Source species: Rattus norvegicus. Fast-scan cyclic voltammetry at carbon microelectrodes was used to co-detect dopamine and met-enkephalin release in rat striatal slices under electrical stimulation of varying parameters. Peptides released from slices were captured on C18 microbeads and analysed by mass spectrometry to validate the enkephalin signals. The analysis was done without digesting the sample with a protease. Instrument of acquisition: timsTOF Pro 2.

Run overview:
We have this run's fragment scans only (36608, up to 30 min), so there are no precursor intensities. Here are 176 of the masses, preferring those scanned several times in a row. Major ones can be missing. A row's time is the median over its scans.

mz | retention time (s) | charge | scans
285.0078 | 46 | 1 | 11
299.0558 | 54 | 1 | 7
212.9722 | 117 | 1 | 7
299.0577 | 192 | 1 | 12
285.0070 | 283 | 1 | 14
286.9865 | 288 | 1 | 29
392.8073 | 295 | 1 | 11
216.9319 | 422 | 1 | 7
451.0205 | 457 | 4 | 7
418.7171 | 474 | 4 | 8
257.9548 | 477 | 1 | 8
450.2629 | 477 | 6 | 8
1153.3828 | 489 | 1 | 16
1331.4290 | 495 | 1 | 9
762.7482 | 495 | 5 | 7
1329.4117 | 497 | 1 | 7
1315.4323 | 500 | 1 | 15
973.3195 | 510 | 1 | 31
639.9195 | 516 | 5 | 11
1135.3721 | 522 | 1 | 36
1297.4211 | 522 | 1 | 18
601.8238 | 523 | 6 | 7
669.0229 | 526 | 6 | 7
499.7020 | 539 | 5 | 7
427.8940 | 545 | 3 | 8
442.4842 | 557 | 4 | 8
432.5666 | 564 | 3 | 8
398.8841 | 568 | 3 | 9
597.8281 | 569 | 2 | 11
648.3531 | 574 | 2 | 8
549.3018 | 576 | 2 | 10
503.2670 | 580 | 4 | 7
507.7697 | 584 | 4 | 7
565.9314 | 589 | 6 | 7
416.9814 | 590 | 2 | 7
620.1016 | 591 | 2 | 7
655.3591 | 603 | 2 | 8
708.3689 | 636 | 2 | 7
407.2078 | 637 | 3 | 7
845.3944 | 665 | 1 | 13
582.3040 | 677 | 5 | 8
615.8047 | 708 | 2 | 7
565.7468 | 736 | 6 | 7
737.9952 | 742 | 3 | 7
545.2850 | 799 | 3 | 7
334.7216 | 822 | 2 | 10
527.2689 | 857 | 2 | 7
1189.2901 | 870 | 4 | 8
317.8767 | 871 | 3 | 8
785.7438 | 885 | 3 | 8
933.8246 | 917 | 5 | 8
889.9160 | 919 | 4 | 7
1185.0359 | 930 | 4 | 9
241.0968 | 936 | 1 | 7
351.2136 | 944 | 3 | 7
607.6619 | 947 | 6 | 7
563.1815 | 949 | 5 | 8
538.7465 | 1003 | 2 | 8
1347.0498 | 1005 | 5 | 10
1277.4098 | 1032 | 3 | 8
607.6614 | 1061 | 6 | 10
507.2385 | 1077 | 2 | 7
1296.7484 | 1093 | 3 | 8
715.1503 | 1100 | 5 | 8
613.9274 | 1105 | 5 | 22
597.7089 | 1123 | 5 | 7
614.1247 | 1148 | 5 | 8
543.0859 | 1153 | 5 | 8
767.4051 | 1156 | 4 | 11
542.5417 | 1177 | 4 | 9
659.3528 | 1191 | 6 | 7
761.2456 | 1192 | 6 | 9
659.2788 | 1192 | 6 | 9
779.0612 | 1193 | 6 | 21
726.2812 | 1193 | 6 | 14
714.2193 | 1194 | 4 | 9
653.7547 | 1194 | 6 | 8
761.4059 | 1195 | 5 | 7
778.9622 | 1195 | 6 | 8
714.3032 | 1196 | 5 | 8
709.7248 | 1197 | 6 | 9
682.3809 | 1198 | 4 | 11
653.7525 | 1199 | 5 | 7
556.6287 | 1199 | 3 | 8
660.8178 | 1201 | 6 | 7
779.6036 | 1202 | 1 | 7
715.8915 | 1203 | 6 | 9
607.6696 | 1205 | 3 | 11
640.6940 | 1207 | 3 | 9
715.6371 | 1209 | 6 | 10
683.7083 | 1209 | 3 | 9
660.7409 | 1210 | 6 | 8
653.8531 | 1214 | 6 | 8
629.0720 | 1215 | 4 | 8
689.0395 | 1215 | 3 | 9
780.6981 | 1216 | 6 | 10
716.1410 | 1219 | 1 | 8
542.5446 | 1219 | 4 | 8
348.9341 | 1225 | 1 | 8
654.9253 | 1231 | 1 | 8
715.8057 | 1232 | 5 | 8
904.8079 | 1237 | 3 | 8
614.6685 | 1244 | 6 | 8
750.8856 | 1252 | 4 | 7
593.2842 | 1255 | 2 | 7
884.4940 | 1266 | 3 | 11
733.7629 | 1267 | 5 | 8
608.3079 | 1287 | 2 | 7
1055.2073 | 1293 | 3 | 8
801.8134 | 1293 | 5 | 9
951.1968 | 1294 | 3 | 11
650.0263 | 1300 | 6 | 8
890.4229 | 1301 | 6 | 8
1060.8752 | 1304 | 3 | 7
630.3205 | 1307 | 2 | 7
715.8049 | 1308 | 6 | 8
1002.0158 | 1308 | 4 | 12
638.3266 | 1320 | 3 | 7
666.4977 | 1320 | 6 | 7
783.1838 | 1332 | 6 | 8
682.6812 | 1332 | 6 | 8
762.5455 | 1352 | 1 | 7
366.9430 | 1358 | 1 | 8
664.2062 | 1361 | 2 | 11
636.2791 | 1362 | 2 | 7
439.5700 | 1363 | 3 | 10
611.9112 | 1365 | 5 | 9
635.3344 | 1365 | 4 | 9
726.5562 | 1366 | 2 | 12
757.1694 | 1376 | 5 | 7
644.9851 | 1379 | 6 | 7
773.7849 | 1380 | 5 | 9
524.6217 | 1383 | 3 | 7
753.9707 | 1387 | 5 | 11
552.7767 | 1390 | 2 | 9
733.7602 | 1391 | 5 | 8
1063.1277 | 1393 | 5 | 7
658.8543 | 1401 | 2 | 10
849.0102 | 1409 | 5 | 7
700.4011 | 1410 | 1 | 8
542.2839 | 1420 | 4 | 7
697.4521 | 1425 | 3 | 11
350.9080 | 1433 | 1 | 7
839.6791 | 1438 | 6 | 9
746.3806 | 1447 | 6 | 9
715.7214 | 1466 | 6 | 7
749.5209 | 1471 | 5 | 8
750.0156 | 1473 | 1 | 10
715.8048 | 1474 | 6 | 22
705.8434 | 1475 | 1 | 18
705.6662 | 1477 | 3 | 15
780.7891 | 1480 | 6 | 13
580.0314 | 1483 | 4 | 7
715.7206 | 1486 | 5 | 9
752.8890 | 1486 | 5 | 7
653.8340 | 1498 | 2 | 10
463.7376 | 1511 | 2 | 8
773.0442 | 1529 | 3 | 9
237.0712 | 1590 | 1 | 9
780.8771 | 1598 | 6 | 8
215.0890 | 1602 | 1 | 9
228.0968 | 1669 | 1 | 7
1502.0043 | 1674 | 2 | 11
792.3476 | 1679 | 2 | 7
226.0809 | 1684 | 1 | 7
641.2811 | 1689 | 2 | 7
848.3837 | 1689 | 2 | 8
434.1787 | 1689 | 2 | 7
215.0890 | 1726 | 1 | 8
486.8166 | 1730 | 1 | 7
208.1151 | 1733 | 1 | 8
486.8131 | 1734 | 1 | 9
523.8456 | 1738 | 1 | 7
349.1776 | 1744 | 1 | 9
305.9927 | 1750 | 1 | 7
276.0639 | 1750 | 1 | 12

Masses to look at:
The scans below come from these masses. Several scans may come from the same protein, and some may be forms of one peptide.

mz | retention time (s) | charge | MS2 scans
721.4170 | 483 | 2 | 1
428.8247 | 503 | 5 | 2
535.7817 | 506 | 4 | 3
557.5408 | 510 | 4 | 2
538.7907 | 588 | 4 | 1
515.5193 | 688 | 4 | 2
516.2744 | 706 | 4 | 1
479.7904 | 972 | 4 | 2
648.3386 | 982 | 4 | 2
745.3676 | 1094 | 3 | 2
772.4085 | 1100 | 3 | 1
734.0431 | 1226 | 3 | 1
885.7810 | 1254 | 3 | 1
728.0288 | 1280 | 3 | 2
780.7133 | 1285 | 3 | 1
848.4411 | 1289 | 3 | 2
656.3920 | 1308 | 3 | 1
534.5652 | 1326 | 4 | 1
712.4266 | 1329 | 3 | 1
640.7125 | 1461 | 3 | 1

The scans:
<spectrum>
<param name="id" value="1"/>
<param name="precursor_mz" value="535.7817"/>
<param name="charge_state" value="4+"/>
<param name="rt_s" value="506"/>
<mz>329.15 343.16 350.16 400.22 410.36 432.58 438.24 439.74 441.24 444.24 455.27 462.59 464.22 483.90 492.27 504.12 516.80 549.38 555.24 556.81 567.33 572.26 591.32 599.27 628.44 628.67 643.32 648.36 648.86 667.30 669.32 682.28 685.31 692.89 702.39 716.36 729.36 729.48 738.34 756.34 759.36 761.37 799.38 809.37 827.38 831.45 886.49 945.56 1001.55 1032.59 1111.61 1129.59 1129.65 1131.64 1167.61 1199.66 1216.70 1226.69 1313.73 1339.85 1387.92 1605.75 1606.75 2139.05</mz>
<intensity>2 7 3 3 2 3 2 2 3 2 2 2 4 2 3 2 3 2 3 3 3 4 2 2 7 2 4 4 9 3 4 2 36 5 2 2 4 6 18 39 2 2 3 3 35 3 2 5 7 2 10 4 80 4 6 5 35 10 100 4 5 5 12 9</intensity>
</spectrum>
Matched peaks: y5 at 628.44; y6 +T at 729.48; y8 +SE at 945.56; y9 +S at 1032.59; y9(2+) at 516.80; y10 +P at 1129.65; y11 +S at 1216.70; y12 +P at 1313.73; y13(2+) +A at 692.89; b7 at 685.31; b7(2+) at 343.16; b8 +A at 756.34; b9 +A at 827.38; y10-NH3(2+) at 556.81; y11-NH3 at 1199.66; y12-H2O(2+) at 648.36; y12-NH3(2+) at 648.86; b7-H2O at 667.30; b8-H2O at 738.34; b9-H2O at 809.37; a9 at 799.38
First choice: SPKAEDGAAPSPSSETPKKKK
Estimated confidence: probable
Protein: Myristoylated alanine-rich C-kinase substrate (Marcks, P30009)

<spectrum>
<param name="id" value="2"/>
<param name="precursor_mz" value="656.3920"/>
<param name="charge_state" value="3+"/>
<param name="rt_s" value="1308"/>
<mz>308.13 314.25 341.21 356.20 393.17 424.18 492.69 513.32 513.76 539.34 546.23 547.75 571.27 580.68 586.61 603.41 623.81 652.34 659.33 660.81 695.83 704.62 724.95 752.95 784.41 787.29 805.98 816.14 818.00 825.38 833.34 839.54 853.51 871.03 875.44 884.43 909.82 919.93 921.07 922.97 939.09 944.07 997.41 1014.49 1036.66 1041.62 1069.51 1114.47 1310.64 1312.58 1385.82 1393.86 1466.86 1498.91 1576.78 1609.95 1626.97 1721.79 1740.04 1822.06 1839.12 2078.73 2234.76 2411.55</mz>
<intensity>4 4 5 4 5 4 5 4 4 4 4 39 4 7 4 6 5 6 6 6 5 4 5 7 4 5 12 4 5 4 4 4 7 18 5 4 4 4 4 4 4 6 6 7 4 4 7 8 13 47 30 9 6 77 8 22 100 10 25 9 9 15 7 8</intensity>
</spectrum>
Matched peaks: y5 at 603.41; y12 at 1385.82; y13 +I at 1498.91; y14 +Q at 1626.97; y15 +L at 1740.04; y15(3+) at 580.68; y16 +V at 1839.12; b4 at 341.21; y14-NH3 at 1609.95; y16-NH3 at 1822.06
First choice: GAVLQIEALQEVLKKLKS
Estimated confidence: outside chance
Protein: Cocaine- and amphetamine-regulated transcript protein (Cartpt, P49192), if the peptide is right

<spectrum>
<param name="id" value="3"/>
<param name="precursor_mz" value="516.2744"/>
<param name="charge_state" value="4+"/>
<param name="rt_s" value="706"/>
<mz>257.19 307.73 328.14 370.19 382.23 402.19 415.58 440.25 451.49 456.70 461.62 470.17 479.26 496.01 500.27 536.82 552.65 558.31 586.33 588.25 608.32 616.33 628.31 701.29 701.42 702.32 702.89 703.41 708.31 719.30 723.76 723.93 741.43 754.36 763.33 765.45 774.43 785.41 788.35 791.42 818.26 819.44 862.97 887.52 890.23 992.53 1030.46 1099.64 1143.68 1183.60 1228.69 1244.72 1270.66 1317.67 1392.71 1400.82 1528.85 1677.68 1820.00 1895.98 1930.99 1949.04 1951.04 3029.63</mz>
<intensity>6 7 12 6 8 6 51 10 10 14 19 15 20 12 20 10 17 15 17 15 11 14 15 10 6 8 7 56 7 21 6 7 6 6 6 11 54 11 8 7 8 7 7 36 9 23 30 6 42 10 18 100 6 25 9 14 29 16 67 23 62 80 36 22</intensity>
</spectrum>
Matched peaks: y6 at 703.41; y7 +A at 774.43; y8 +I at 887.52; y10(2+) +GK at 536.82; y11 +A at 1143.68; y12 +T at 1244.72; y12(3+) at 415.58; y14 +GV at 1400.82; y18 at 1820.00; y19 +E at 1949.04; b7 at 719.30; y19-H2O at 1930.99; b7-H2O at 701.29; b8-CH4SO at 754.36; b11-NH3 at 1030.46; b13-H2O at 1270.66; precursor-CH4SO(4+) at 500.27
First choice: (ac)-AEM(ox)GSKGVTAGKIASNVQKK
Estimated confidence: secure
Protein: Myc box-dependent-interacting protein 1 (Bin1, O08839)

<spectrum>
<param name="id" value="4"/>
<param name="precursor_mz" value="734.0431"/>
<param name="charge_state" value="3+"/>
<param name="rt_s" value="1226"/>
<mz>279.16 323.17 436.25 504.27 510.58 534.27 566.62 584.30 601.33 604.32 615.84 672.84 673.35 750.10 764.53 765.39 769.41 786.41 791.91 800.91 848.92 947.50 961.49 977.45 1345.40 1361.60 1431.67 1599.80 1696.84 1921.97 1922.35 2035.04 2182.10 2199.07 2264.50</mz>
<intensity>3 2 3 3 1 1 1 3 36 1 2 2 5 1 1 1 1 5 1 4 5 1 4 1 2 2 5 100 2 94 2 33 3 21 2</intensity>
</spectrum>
Matched peaks: y2 +LF at 279.16; y4 +PQ at 504.27; y5 +P at 601.33; y7 +PA at 769.41; b11(2+) at 672.84; b12 +S at 1431.67; b14 +PA at 1599.80; b15 +P at 1696.84; b15(2+) at 848.92; b17 +PQ at 1921.97; b17(2+) at 961.49; b18 +L at 2035.04; y5-NH3 at 584.30; int. PPQ at 323.17; int. PPQL at 436.25
First choice: RIRFILGEEDDSPAPPQLF
Estimated confidence: probable
Protein: Electrogenic sodium bicarbonate cotransporter 1 (Slc4a4, Q9JI66)

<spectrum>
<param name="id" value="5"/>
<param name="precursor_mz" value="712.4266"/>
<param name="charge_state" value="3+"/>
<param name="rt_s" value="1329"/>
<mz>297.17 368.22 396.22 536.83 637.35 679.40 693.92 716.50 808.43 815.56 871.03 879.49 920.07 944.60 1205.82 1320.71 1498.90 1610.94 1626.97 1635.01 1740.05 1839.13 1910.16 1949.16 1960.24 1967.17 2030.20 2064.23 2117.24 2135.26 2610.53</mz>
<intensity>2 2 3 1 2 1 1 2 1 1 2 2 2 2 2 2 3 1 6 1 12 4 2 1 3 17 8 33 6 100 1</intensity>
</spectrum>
Matched peaks: y6 at 716.50; y7 +V at 815.56; y8 +E at 944.60; y9(2+) +Q at 536.83; y13 at 1498.90; y14 +Q at 1626.97; y15 +L at 1740.05; y16 +V at 1839.13; y16(2+) at 920.07; y17 +A at 1910.16; y18 +G at 1967.17; y19 +P at 2064.23; b5 at 396.22; b7 +LQ at 637.35; b9 +IE at 879.49; b13 at 1320.71; b19 at 2030.20; y18-H2O at 1949.16; precursor at 2135.26
First choice: APGAVLQIEALQEVLKKLKS
Estimated confidence: secure
Protein: Cocaine- and amphetamine-regulated transcript protein (Cartpt, P49192)

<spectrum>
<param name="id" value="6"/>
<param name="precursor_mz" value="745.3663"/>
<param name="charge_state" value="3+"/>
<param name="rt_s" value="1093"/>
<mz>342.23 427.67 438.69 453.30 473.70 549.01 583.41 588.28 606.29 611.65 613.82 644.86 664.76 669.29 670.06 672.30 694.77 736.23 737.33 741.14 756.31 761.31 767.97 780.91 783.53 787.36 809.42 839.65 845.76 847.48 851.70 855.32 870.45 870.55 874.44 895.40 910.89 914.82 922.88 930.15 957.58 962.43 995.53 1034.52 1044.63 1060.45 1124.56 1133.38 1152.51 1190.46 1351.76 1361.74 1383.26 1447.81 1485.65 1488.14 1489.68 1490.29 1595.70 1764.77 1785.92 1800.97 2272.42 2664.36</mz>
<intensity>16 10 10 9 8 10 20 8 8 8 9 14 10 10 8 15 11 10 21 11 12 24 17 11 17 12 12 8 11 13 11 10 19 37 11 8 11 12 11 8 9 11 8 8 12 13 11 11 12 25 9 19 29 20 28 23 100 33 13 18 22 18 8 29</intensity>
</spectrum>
Matched peaks: y3 +PLI at 342.23; y5 +LK at 583.41; y7 +SI at 783.53; y8 +S at 870.55; y9 +S at 957.58; y10 +S at 1044.63; y12(2+) +DE at 644.86; b7 at 761.31; b9(2+) +NA at 473.70; b11 +DE at 1190.46; b17 at 1764.77; y4-NH3 at 453.30
First choice: SDKSDVENADESSSSILKPLI
Estimated confidence: probable
Protein: Electrogenic sodium bicarbonate cotransporter 1 (Slc4a4, Q9JI66)

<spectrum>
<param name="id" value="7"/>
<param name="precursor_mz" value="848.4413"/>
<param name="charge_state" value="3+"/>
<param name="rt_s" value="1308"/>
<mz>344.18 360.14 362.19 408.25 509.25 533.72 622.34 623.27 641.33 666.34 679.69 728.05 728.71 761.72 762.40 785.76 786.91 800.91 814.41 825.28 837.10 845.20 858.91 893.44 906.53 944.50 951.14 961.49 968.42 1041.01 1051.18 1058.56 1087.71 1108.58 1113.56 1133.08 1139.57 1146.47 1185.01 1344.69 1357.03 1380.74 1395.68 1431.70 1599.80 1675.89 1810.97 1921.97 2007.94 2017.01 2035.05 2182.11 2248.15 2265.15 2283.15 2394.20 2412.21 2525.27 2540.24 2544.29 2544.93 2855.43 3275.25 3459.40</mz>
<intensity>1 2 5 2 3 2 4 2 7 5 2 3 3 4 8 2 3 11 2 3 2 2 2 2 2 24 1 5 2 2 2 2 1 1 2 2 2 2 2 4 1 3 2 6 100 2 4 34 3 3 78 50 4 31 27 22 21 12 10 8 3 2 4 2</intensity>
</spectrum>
Compared with scan 4, the neutral mass is about 343.19 Da heavier. Shared peaks include that scan's b14, b17, b17(2+) and b18. Moved by the same mass: that scan's y5 to 944.50 (y8 here).
Matched peaks: y3 +TEL at 362.19; y4 +F at 509.25; y5 +L at 622.34; y8 +PPQ at 944.50; b11 at 1344.69; b12 +S at 1431.70; b14 +PA at 1599.80; b17 +PPQ at 1921.97; b17(2+) at 961.49; b18 +L at 2035.05; b19 +F at 2182.11; b20 +T at 2283.15; b21 +E at 2412.21; y3-H2O at 344.18; b18-H2O at 2017.01; b20-H2O at 2265.15; b20-H2O(2+) at 1133.08; b21-H2O at 2394.20
First choice: RIRFILGEEDDSPAPPQLFTEL
Estimated confidence: probable
Protein: Electrogenic sodium bicarbonate cotransporter 1 (Slc4a4, Q9JI66)

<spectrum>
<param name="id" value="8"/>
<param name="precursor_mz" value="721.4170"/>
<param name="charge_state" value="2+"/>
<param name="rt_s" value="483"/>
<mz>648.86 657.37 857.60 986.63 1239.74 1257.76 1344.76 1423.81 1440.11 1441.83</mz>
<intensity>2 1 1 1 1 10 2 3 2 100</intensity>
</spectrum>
Matched peaks: y7 at 857.60; y8 +E at 986.63; y11 +PSS at 1257.76; y12 +S at 1344.76; y11-H2O at 1239.74; precursor at 1441.83
First choice: PSPSSETPKKKKK
Estimated confidence: probable
Protein: Myristoylated alanine-rich C-kinase substrate (Marcks, P30009)

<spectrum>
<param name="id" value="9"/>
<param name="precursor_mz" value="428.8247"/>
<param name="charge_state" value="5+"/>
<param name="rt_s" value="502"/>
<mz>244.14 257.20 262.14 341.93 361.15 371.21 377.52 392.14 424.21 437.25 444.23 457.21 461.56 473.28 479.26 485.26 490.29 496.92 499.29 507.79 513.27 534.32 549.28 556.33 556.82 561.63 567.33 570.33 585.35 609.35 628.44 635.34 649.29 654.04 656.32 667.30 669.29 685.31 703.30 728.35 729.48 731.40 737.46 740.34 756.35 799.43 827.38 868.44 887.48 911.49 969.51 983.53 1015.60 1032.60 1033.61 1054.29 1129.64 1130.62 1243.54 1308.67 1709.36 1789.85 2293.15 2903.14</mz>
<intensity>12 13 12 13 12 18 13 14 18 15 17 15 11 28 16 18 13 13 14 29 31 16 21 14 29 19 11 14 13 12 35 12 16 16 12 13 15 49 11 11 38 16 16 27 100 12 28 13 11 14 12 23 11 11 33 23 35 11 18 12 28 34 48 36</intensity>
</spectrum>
Same neutral mass as scan 1, at another charge and at about the same time. Shared peaks include that scan's b7, b8, b9, y5, y6, y9 and y10.
Matched peaks: y5 at 628.44; y6 +T at 729.48; y8(2+) +SE at 473.28; y9 +S at 1032.60; y10 +P at 1129.64; b5 at 513.27; b7 +DG at 685.31; b8 +A at 756.35; b9 +A at 827.38; y2-H2O at 257.20; y9-NH3 at 1015.60; y9-H2O(2+) at 507.79; y10-H2O(2+) at 556.33; y10-NH3(2+) at 556.82; y19-H2O(2+) at 969.51; b7-H2O at 667.30; a5 at 485.26; a8 at 728.35
First choice: SPKAEDGAAPSPSSETPKKKK
Estimated confidence: probable
Protein: Myristoylated alanine-rich C-kinase substrate (Marcks, P30009)

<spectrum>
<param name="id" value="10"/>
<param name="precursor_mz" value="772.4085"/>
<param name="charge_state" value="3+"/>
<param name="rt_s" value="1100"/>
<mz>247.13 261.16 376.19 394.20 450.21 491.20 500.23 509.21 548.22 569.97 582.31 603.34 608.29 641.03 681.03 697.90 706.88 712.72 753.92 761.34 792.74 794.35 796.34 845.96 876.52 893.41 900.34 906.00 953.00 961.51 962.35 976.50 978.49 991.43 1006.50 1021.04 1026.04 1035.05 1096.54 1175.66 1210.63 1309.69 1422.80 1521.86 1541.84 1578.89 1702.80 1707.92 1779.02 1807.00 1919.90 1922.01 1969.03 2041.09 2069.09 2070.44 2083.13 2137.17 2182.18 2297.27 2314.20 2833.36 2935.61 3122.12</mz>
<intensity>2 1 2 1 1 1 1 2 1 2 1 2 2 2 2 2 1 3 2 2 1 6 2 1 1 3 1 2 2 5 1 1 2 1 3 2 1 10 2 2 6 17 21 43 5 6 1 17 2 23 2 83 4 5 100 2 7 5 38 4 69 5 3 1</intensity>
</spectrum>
Matched peaks: y2 +LD at 247.13; y3 +F at 394.20; y4 +D at 509.21; y5 +V at 608.29; y7 +GE at 794.35; y8 +V at 893.41; y9 +L at 1006.50; b11 at 1210.63; b12 +V at 1309.69; b13 +L at 1422.80; b14 +V at 1521.86; b15 +G at 1578.89; b16 +E at 1707.92; b17 +V at 1807.00; b18 +D at 1922.01; b18(2+) at 961.51; b19 +F at 2069.09; b19(2+) at 1035.05; b20 +L at 2182.18; y3-H2O at 376.19; y4-H2O at 491.20; b16-NH3(2+) at 845.96; b18-NH3(2+) at 953.00; b19-H2O(2+) at 1026.04; a19 at 2041.09; int. FL at 261.16
First choice: KKLPRDAEASNVLVGEVDFLD
Estimated confidence: secure
Protein: Electrogenic sodium bicarbonate cotransporter 1 (Slc4a4, Q9JI66)

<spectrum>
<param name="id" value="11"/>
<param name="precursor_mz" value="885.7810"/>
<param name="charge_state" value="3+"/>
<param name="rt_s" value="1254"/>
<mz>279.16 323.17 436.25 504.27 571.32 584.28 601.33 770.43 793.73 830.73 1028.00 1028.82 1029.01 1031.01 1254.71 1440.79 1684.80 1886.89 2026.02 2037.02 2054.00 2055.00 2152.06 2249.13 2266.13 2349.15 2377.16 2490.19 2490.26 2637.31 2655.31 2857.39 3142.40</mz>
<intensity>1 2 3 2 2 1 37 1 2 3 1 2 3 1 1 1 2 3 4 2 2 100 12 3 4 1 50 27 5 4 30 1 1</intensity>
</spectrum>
Against scan 4, this peptide measures about 455.21 Da heavier. Recurring here: that scan's y2, y4 and y5. Shifted by that mass: scan 4's b12 to 1886.89 (b17 here), b14 to 2055.00 (b19 here), b15 to 2152.06 (b20 here), b17 to 2377.16 (b22 here), b18 to 2490.26 (b23 here).
Matched peaks: y2 +LF at 279.16; y4 +PQ at 504.27; y5 +P at 601.33; b10(2+) at 571.32; b11 +L at 1254.71; b13 +GE at 1440.79; b15 +ED at 1684.80; b17 +DS at 1886.89; b19 +PA at 2055.00; b19(2+) at 1028.00; b20 +P at 2152.06; b21 +P at 2249.13; b22 +Q at 2377.16; b23 +L at 2490.26; y18-H2O at 2026.02; b19-H2O at 2037.02; a22 at 2349.15; precursor at 2655.31; int. PPQ at 323.17; int. PPQL at 436.25
First choice: SPAAERIRFILGEEDDSPAPPQLF
Estimated confidence: probable
Protein: Electrogenic sodium bicarbonate cotransporter 1 (Slc4a4, Q9JI66)

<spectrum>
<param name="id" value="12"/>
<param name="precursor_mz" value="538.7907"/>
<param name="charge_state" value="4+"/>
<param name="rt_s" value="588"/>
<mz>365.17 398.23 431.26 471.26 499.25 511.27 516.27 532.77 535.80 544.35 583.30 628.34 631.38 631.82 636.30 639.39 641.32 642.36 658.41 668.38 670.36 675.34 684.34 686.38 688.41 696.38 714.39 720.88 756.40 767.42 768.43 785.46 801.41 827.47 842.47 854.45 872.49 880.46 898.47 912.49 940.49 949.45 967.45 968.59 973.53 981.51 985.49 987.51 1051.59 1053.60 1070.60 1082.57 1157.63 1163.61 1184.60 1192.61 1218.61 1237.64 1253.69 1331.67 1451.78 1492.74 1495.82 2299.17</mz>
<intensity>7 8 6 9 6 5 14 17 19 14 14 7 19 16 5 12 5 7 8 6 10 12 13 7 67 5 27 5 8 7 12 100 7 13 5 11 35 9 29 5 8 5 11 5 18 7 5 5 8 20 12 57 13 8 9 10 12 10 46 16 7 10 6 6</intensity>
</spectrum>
Matched peaks: y3 +RKQ at 431.26; y4 +L at 544.35; y5 +S at 631.38; y6 +G at 688.41; y7 +P at 785.46; y8 +S at 872.49; y9 +T at 973.53; y10 +P at 1070.60; y10(2+) at 535.80; y11 +S at 1157.63; y16(2+) at 827.47; b5 at 499.25; b7 +KS at 714.39; b9 +PS at 898.47; b11 +PS at 1082.57; b14(2+) +PTS at 684.34; y7-NH3 at 768.43; y8-H2O at 854.45; y12-NH3 at 1237.64; b7-H2O at 696.38; b9-H2O at 880.46; b11-H2O(2+) at 532.77; b13-H2O(2+) at 631.82; b14-H2O(2+) at 675.34; a5 at 471.26; a7 at 686.38; int. PGSLRK at 639.39
First choice: TPRSGKSPSPSPTSPGSLRKQ
Estimated confidence: secure
Protein: Serine/threonine-protein kinase DCLK1 (Dclk1, O08875)

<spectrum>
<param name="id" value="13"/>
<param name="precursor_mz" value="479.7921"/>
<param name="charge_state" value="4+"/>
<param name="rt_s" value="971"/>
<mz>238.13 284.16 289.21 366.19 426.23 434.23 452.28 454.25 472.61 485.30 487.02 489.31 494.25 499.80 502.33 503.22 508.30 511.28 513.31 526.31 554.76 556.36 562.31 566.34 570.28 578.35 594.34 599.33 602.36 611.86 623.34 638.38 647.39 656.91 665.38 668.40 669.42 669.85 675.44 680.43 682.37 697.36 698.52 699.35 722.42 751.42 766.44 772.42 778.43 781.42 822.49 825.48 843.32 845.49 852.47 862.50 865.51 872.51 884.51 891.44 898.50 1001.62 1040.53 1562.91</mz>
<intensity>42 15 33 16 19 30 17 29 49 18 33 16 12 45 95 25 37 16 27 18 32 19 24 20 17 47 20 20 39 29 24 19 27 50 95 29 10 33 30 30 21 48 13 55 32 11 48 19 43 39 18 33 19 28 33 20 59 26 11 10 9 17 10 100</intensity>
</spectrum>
Matched peaks: y4 at 502.33; y5 +Y at 665.38; y6 +T at 766.44; y7 +V at 865.51; y13(2+) at 781.42; y14(2+) +K at 845.49; b6 at 680.43; b9(2+) +KDK at 526.31; y4-NH3 at 485.30; y5-H2O at 647.39; y13-H2O(2+) at 772.42; b15-H2O(2+) at 862.50; int. LKPD at 454.25
First choice: LLKPDLKDKVTYTLLR
Estimated confidence: probable
Protein: Electrogenic sodium bicarbonate cotransporter 1 (Slc4a4, Q9JI66)

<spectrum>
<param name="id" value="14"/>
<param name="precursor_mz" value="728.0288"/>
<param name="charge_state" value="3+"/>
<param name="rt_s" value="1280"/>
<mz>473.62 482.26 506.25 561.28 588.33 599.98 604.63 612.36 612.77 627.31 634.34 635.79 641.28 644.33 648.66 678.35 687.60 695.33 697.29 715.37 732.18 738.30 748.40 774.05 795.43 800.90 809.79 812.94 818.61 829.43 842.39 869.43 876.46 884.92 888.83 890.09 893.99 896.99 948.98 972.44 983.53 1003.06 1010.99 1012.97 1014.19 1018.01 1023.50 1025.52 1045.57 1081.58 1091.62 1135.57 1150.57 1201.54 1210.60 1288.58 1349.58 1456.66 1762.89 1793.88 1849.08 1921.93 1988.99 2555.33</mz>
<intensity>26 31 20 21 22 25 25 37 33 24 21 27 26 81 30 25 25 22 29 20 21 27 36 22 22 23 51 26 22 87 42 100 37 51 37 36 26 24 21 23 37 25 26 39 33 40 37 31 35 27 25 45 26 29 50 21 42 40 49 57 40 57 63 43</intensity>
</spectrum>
Matched peaks: y5 at 641.28; y8 +M(ox)IA at 972.44; y17(2+) at 948.98; b6 at 644.33; b8 +PQ at 869.43; b10 +LV at 1081.58; b11 +E at 1210.60; b16 at 1793.88; b17 +Q at 1921.93; b18(2+) +I at 1018.01; b6-NH3 at 627.31
First choice: REASSLPQLVEM(ox)IADHQIE
Estimated confidence: secure
Protein: Electrogenic sodium bicarbonate cotransporter 1 (Slc4a4, Q9JI66)

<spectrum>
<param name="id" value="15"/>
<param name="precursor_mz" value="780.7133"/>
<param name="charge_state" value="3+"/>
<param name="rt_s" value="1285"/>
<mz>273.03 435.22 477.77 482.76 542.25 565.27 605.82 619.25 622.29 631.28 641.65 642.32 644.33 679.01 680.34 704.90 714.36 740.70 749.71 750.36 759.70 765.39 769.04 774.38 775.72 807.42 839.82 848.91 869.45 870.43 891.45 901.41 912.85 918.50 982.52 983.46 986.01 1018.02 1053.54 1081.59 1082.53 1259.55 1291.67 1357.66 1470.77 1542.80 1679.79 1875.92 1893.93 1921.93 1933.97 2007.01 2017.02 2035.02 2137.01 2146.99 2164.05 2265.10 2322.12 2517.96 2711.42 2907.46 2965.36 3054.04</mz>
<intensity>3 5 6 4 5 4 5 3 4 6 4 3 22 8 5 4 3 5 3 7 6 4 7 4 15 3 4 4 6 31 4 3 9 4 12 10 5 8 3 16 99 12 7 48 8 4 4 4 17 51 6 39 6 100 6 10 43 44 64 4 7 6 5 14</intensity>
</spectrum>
Against scan 14, the neutral mass is about 158.05 Da heavier. Recurring here: that scan's b6, b10, b17 and b18(2+).
Matched peaks: y9 at 983.46; y11 +EM(ox) at 1259.55; y15(2+) at 848.91; b6 at 644.33; b8 +PQ at 869.45; b8(2+) at 435.22; b9 +L at 982.52; b10 +V at 1081.59; b11(2+) +E at 605.82; b12 +M(ox) at 1357.66; b13 +I at 1470.77; b17 at 1921.93; b18 +I at 2035.02; b18(2+) at 1018.02; b19 +E at 2164.05; b19(2+) at 1082.53; b20 +T at 2265.10; y15-NH3 at 1679.79; b9-H2O(2+) at 482.76; b18-H2O at 2017.02; b19-NH3 at 2146.99; a17 at 1893.93; a18 at 2007.01
First choice: REASSLPQLVEM(ox)IADHQIETG
Estimated confidence: secure
Protein: Electrogenic sodium bicarbonate cotransporter 1 (Slc4a4, Q9JI66)

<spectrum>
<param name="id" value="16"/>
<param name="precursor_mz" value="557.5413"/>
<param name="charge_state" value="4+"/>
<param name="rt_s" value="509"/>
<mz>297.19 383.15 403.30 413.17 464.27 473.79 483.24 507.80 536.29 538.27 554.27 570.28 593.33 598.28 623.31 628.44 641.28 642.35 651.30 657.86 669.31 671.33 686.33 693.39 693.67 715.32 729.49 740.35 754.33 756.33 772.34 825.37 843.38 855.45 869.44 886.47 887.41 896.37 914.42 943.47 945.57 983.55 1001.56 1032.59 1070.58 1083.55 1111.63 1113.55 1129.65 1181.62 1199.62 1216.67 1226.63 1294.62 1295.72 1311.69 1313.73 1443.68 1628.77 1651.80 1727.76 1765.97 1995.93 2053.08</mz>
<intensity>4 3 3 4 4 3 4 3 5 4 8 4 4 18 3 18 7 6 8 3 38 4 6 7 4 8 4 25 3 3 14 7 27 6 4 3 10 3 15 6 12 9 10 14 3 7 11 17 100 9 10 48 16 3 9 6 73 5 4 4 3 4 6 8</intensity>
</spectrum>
Compared with scan 1, this peptide measures about 87.04 Da heavier. The peaks in common include that scan's y5, y6, y8, y9, y10 and y12. Moved by the same mass: scan 1's b7 to 772.34 (b8 here), b8 to 843.38 (b9 here), b9 to 914.42 (b10 here).
Matched peaks: y3 +KKK at 403.30; y5 +PK at 628.44; y6 +T at 729.49; y8 +SE at 945.57; y9 +S at 1032.59; y10 +P at 1129.65; y11 +S at 1216.67; y12 +P at 1313.73; y20 at 2053.08; b7 at 715.32; b8 +G at 772.34; b9 +A at 843.38; b10 +A at 914.42; b13(2+) +PSP at 598.28; y8-H2O(2+) at 464.27; y9-H2O(2+) at 507.80; y10-H2O at 1111.63; y12-H2O at 1295.72; b8-H2O at 754.33; b9-H2O at 825.37; int. PKA at 297.19
First choice: SSPKAEDGAAPSPSSETPKKKK
Estimated confidence: secure
Protein: Myristoylated alanine-rich C-kinase substrate (Marcks, P30009)

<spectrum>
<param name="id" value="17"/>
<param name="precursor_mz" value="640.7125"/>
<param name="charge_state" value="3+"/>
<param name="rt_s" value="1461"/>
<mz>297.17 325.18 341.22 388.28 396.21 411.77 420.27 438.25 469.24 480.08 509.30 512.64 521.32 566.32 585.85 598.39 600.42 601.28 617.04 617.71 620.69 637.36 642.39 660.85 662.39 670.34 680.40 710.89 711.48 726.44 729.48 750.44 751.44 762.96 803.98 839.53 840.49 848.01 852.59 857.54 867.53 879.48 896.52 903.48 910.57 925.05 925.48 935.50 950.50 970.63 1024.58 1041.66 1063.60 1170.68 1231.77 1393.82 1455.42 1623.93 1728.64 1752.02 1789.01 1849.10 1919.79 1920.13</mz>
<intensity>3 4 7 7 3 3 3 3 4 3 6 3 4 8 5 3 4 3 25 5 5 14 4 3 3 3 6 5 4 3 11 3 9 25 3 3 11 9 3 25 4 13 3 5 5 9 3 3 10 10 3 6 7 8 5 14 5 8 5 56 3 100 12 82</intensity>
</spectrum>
Relative to scan 5, this peptide measures about 215.14 Da lighter. Shared peaks include that scan's b5, b7 and b9. Moved by the same mass: scan 5's y7 to 600.42 (y5 here), y8 to 729.48 (y6 here), y18 to 1752.02 (y16 here), y19 to 1849.10 (y17 here).
Matched peaks: y3 +KKL at 388.28; y5 +VL at 600.42; y6 +E at 729.48; y7 +Q at 857.54; y8 +L at 970.63; y9 +A at 1041.66; y9(2+) at 521.32; y10 +E at 1170.68; y10(2+) at 585.85; y11(2+) +I at 642.39; y13(2+) +LQ at 762.96; y15(2+) +AV at 848.01; y16 +G at 1752.02; y17 +P at 1849.10; y17(2+) at 925.05; y17(3+) at 617.04; b5 at 396.21; b6 +L at 509.30; b7 +Q at 637.36; b8 +I at 750.44; b9 +E at 879.48; b10 +A at 950.50; b11 +L at 1063.60; b17 at 1789.01; y6-H2O at 711.48; y7-H2O at 839.53; y7-NH3 at 840.49; y7-H2O(2+) at 420.27; y12-H2O at 1393.82; y14-NH3(2+) at 803.98; y16-H2O(2+) at 867.53; precursor at 1920.13; int. PGAV at 325.18; int. VLQ at 341.22; int. PGAVLQ at 566.32
First choice: APGAVLQIEALQEVLKKL
Estimated confidence: secure
Protein: Cocaine- and amphetamine-regulated transcript protein (Cartpt, P49192)

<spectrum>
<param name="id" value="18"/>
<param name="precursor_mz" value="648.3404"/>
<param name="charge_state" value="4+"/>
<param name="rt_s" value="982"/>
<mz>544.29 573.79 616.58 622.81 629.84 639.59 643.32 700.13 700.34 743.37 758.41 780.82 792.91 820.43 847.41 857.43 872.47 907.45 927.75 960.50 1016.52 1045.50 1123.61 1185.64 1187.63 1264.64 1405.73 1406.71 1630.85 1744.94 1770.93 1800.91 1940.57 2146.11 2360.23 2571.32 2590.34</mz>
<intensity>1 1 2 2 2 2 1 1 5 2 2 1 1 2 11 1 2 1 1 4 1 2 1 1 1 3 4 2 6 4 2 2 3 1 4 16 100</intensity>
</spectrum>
Matched peaks: y15 at 1630.85; y15(3+) at 544.29; y16(2+) +I at 872.47; b7 at 700.34; b8 +F at 847.41; b9 +I at 960.50; b11 +IN at 1187.63; b17 at 1800.91; b22(2+) at 1185.64; precursor at 2590.34
First choice: PLDPGGYFIINGSEKVLIAQEKMA
Estimated confidence: probable
Protein: DNA-directed RNA polymerase subunit beta (Polr2b, A6JCV0)

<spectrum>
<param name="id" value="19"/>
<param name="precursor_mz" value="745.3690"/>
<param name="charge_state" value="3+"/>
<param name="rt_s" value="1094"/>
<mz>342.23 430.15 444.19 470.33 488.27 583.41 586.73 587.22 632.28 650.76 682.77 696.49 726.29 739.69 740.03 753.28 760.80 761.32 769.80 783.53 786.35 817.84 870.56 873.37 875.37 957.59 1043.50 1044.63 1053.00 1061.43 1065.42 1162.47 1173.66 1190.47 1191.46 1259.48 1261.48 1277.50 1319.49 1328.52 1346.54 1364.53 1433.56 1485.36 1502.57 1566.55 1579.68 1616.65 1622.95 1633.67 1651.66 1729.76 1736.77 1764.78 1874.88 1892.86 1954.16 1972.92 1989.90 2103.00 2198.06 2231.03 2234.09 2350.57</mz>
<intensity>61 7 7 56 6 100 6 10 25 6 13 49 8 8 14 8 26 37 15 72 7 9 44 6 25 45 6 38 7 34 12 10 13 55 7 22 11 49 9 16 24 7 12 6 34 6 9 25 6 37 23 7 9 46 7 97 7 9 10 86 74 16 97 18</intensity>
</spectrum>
The same precursor as scan 6 and at about the same time. The peaks in common include scan 6's b11, b17, y3, y5, y7, y8, y9 and y10.
Matched peaks: y3 +PLI at 342.23; y4 +K at 470.33; y5 +L at 583.41; y6 +I at 696.49; y7 +S at 783.53; y8 +S at 870.56; y9 +S at 957.59; y10 +S at 1044.63; y11 +E at 1173.66; b6 at 632.28; b7 +E at 761.32; b8 +N at 875.37; b10 +AD at 1061.43; b11 +E at 1190.47; b12 +S at 1277.50; b13 +S at 1364.53; b13(2+) at 682.77; b14(2+) +S at 726.29; b15(2+) +S at 769.80; b16 +I at 1651.66; b17 +L at 1764.78; b18 +K at 1892.86; b19 +P at 1989.90; b20 +L at 2103.00; b11-H2O(2+) at 586.73; b11-NH3(2+) at 587.22; b12-H2O at 1259.48; b13-H2O at 1346.54; b14-H2O at 1433.56; b15-H2O(2+) at 760.80; b16-H2O at 1633.67; b16-NH3(2+) at 817.84; b18-H2O at 1874.88; b19-NH3 at 1972.92; b20-NH3(2+) at 1043.50; a11 at 1162.47; a17 at 1736.77; precursor-NH3(3+) at 739.69; precursor at 2234.09; int. ENAD at 430.15; precursor-NH3(3+) isotope at 740.03; b11 isotope at 1191.46
First choice: SDKSDVENADESSSSILKPLI
Estimated confidence: secure
Protein: Electrogenic sodium bicarbonate cotransporter 1 (Slc4a4, Q9JI66)

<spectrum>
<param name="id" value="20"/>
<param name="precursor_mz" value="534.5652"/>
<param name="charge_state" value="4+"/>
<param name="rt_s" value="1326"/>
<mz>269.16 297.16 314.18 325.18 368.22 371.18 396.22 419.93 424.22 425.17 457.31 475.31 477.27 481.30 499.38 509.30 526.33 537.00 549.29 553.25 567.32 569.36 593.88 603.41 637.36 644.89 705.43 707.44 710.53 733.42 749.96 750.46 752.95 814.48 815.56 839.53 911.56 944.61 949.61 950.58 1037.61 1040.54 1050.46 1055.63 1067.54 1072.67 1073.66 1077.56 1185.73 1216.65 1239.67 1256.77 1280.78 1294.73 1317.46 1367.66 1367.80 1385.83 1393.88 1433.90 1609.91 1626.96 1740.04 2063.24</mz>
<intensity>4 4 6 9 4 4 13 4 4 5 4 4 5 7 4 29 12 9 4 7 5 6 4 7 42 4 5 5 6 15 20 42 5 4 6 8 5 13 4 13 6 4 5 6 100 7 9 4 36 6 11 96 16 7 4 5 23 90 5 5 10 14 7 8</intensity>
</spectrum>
Same neutral mass as scan 5, at another charge and at about the same time. Recurring here: scan 5's b5, b7, y7, y8, y14 and y15.
Matched peaks: y4 at 475.31; y5 +K at 603.41; y7 +VL at 815.56; y8 +E at 944.61; y9 +Q at 1072.67; y10 +L at 1185.73; y11 +A at 1256.77; y12 +E at 1385.83; y13(2+) +I at 749.96; y14 +Q at 1626.96; y15 +L at 1740.04; b4 at 297.16; b5 +V at 396.22; b6 +L at 509.30; b7 +Q at 637.36; b8 +I at 750.46; y4-H2O at 457.31; y9-NH3 at 1055.63; y12-H2O at 1367.80; y14-NH3 at 1609.91; y16-NH3(2+) at 911.56; b8-NH3 at 733.42; a4 at 269.16; a5 at 368.22; a6 at 481.30; int. PGAV at 325.18; int. QIE at 371.18; y9 isotope at 1073.66
First choice: APGAVLQIEALQEVLKKLKS
Estimated confidence: secure
Protein: Cocaine- and amphetamine-regulated transcript protein (Cartpt, P49192)

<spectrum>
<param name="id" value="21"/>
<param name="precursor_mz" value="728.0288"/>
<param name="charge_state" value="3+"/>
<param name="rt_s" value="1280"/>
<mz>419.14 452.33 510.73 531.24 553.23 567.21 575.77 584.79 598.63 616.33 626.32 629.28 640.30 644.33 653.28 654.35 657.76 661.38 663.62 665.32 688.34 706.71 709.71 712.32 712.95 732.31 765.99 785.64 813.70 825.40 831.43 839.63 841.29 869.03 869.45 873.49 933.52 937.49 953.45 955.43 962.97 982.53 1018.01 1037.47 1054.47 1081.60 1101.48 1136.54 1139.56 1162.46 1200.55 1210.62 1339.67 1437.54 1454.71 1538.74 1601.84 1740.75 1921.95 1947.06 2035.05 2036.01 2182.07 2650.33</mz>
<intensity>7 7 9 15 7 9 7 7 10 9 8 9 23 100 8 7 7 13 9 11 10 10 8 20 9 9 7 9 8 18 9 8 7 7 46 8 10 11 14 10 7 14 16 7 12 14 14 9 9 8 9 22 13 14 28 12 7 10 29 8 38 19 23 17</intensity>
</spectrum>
The same precursor as scan 14 and at about the same time. The peaks in common include that scan's b6, b8, b10, b11, b17 and b18(2+).
Matched peaks: y6 at 712.32; y7 +I at 825.40; y9 +EM(ox) at 1101.48; y10 +V at 1200.55; y13 +PQL at 1538.74; b5 at 531.24; b6 +L at 644.33; b8 +PQ at 869.45; b9 +L at 982.53; b10 +V at 1081.60; b11 +E at 1210.62; b17 at 1921.95; b18 +I at 2035.05; b18(2+) at 1018.01; y8-NH3 at 955.43; y9-CH4SO at 1037.47; y10-CH4SO at 1136.54; b6-H2O at 626.32; b12-H2O at 1339.67; a6 at 616.33; precursor at 2182.07
First choice: REASSLPQLVEM(ox)IADHQIE
Estimated confidence: secure
Protein: Electrogenic sodium bicarbonate cotransporter 1 (Slc4a4, Q9JI66)

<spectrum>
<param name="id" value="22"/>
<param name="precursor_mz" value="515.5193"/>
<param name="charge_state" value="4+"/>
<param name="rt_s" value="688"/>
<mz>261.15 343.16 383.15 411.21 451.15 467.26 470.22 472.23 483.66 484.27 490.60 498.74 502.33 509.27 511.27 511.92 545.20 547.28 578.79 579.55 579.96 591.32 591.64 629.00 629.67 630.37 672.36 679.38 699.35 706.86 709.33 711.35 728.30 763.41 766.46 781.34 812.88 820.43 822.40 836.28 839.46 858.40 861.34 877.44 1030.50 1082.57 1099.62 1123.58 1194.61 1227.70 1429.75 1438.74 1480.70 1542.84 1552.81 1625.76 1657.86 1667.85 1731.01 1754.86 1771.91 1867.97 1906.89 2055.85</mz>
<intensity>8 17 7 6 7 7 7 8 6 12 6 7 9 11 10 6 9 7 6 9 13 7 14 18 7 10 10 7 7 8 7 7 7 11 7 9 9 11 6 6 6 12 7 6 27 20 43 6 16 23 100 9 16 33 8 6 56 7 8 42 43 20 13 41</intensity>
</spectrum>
Matched peaks: y2 +NK at 261.15; y4 +LK at 502.33; y9 at 1099.62; y10 +K at 1227.70; y12 +SD at 1429.75; y13 +I at 1542.84; y14 +D at 1657.86; y15 +N at 1771.91; y15(3+) at 591.32; y16(3+) +L at 629.00; y9-NH3 at 1082.57; y12-NH3(2+) at 706.86; y13-NH3(2+) at 763.41; y14-H2O(2+) at 820.43; y15-NH3 at 1754.86; y15-H2O(2+) at 877.44; y16-NH3 at 1867.97; b9-NH3(2+) at 472.23; precursor-NH3(4+) at 511.27; int. LND at 343.16; int. DKPE at 470.22; y15(3+) isotope at 591.64
First choice: SSLNDISDKPEKDQLKNK
Estimated confidence: secure
Protein: Electrogenic sodium bicarbonate cotransporter 1 (Slc4a4, Q9JI66)

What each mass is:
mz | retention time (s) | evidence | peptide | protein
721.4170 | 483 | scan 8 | PSPSSETPKKKKK | Marcks
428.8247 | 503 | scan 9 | SPKAEDGAAPSPSSETPKKKK | Marcks
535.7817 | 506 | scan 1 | SPKAEDGAAPSPSSETPKKKK | Marcks
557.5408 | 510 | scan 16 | SSPKAEDGAAPSPSSETPKKKK | Marcks
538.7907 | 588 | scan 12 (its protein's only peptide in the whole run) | TPRSGKSPSPSPTSPGSLRKQ | Dclk1 (rests on one peptide)
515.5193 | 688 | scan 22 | SSLNDISDKPEKDQLKNK | Slc4a4
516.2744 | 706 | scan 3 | (ac)-AEM(ox)GSKGVTAGKIASNVQKK | Bin1
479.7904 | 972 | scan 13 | LLKPDLKDKVTYTLLR | Slc4a4
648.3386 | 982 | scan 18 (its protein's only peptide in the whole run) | PLDPGGYFIINGSEKVLIAQEKMA | Polr2b (rests on one peptide)
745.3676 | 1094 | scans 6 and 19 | SDKSDVENADESSSSILKPLI | Slc4a4
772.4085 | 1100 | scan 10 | KKLPRDAEASNVLVGEVDFLD | Slc4a4
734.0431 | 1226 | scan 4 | RIRFILGEEDDSPAPPQLF | Slc4a4
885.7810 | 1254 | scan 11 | SPAAERIRFILGEEDDSPAPPQLF | Slc4a4
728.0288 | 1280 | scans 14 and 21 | REASSLPQLVEM(ox)IADHQIE | Slc4a4
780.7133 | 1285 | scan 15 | REASSLPQLVEM(ox)IADHQIETG | Slc4a4
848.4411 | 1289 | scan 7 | RIRFILGEEDDSPAPPQLFTEL | Slc4a4
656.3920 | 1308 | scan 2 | GAVLQIEALQEVLKKLKS (only a guess) | Cartpt, if the peptide is right
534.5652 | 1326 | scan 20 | APGAVLQIEALQEVLKKLKS | Cartpt
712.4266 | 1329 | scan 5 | APGAVLQIEALQEVLKKLKS | Cartpt
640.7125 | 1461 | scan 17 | APGAVLQIEALQEVLKKL | Cartpt

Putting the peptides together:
- Scans 1, 8, 9 and 16: 3 peptides of Myristoylated alanine-rich C-kinase substrate (Marcks, P30009). These scans cover residues 127-149 of its 309 residues.
- Scans 4, 6, 7, 10, 11, 13, 14, 15, 19, 21 and 22: 9 peptides of Electrogenic sodium bicarbonate cotransporter 1 (Slc4a4, Q9JI66). These scans cover residues 65-112, 174-210, 256-273 and 276-296 of its 1079 residues.
- Scans 5, 17 and 20: 2 peptides of Cocaine- and amphetamine-regulated transcript protein (Cartpt, P49192). These scans cover residues 60-79 of its 129 residues. Scan 2 may belong here too.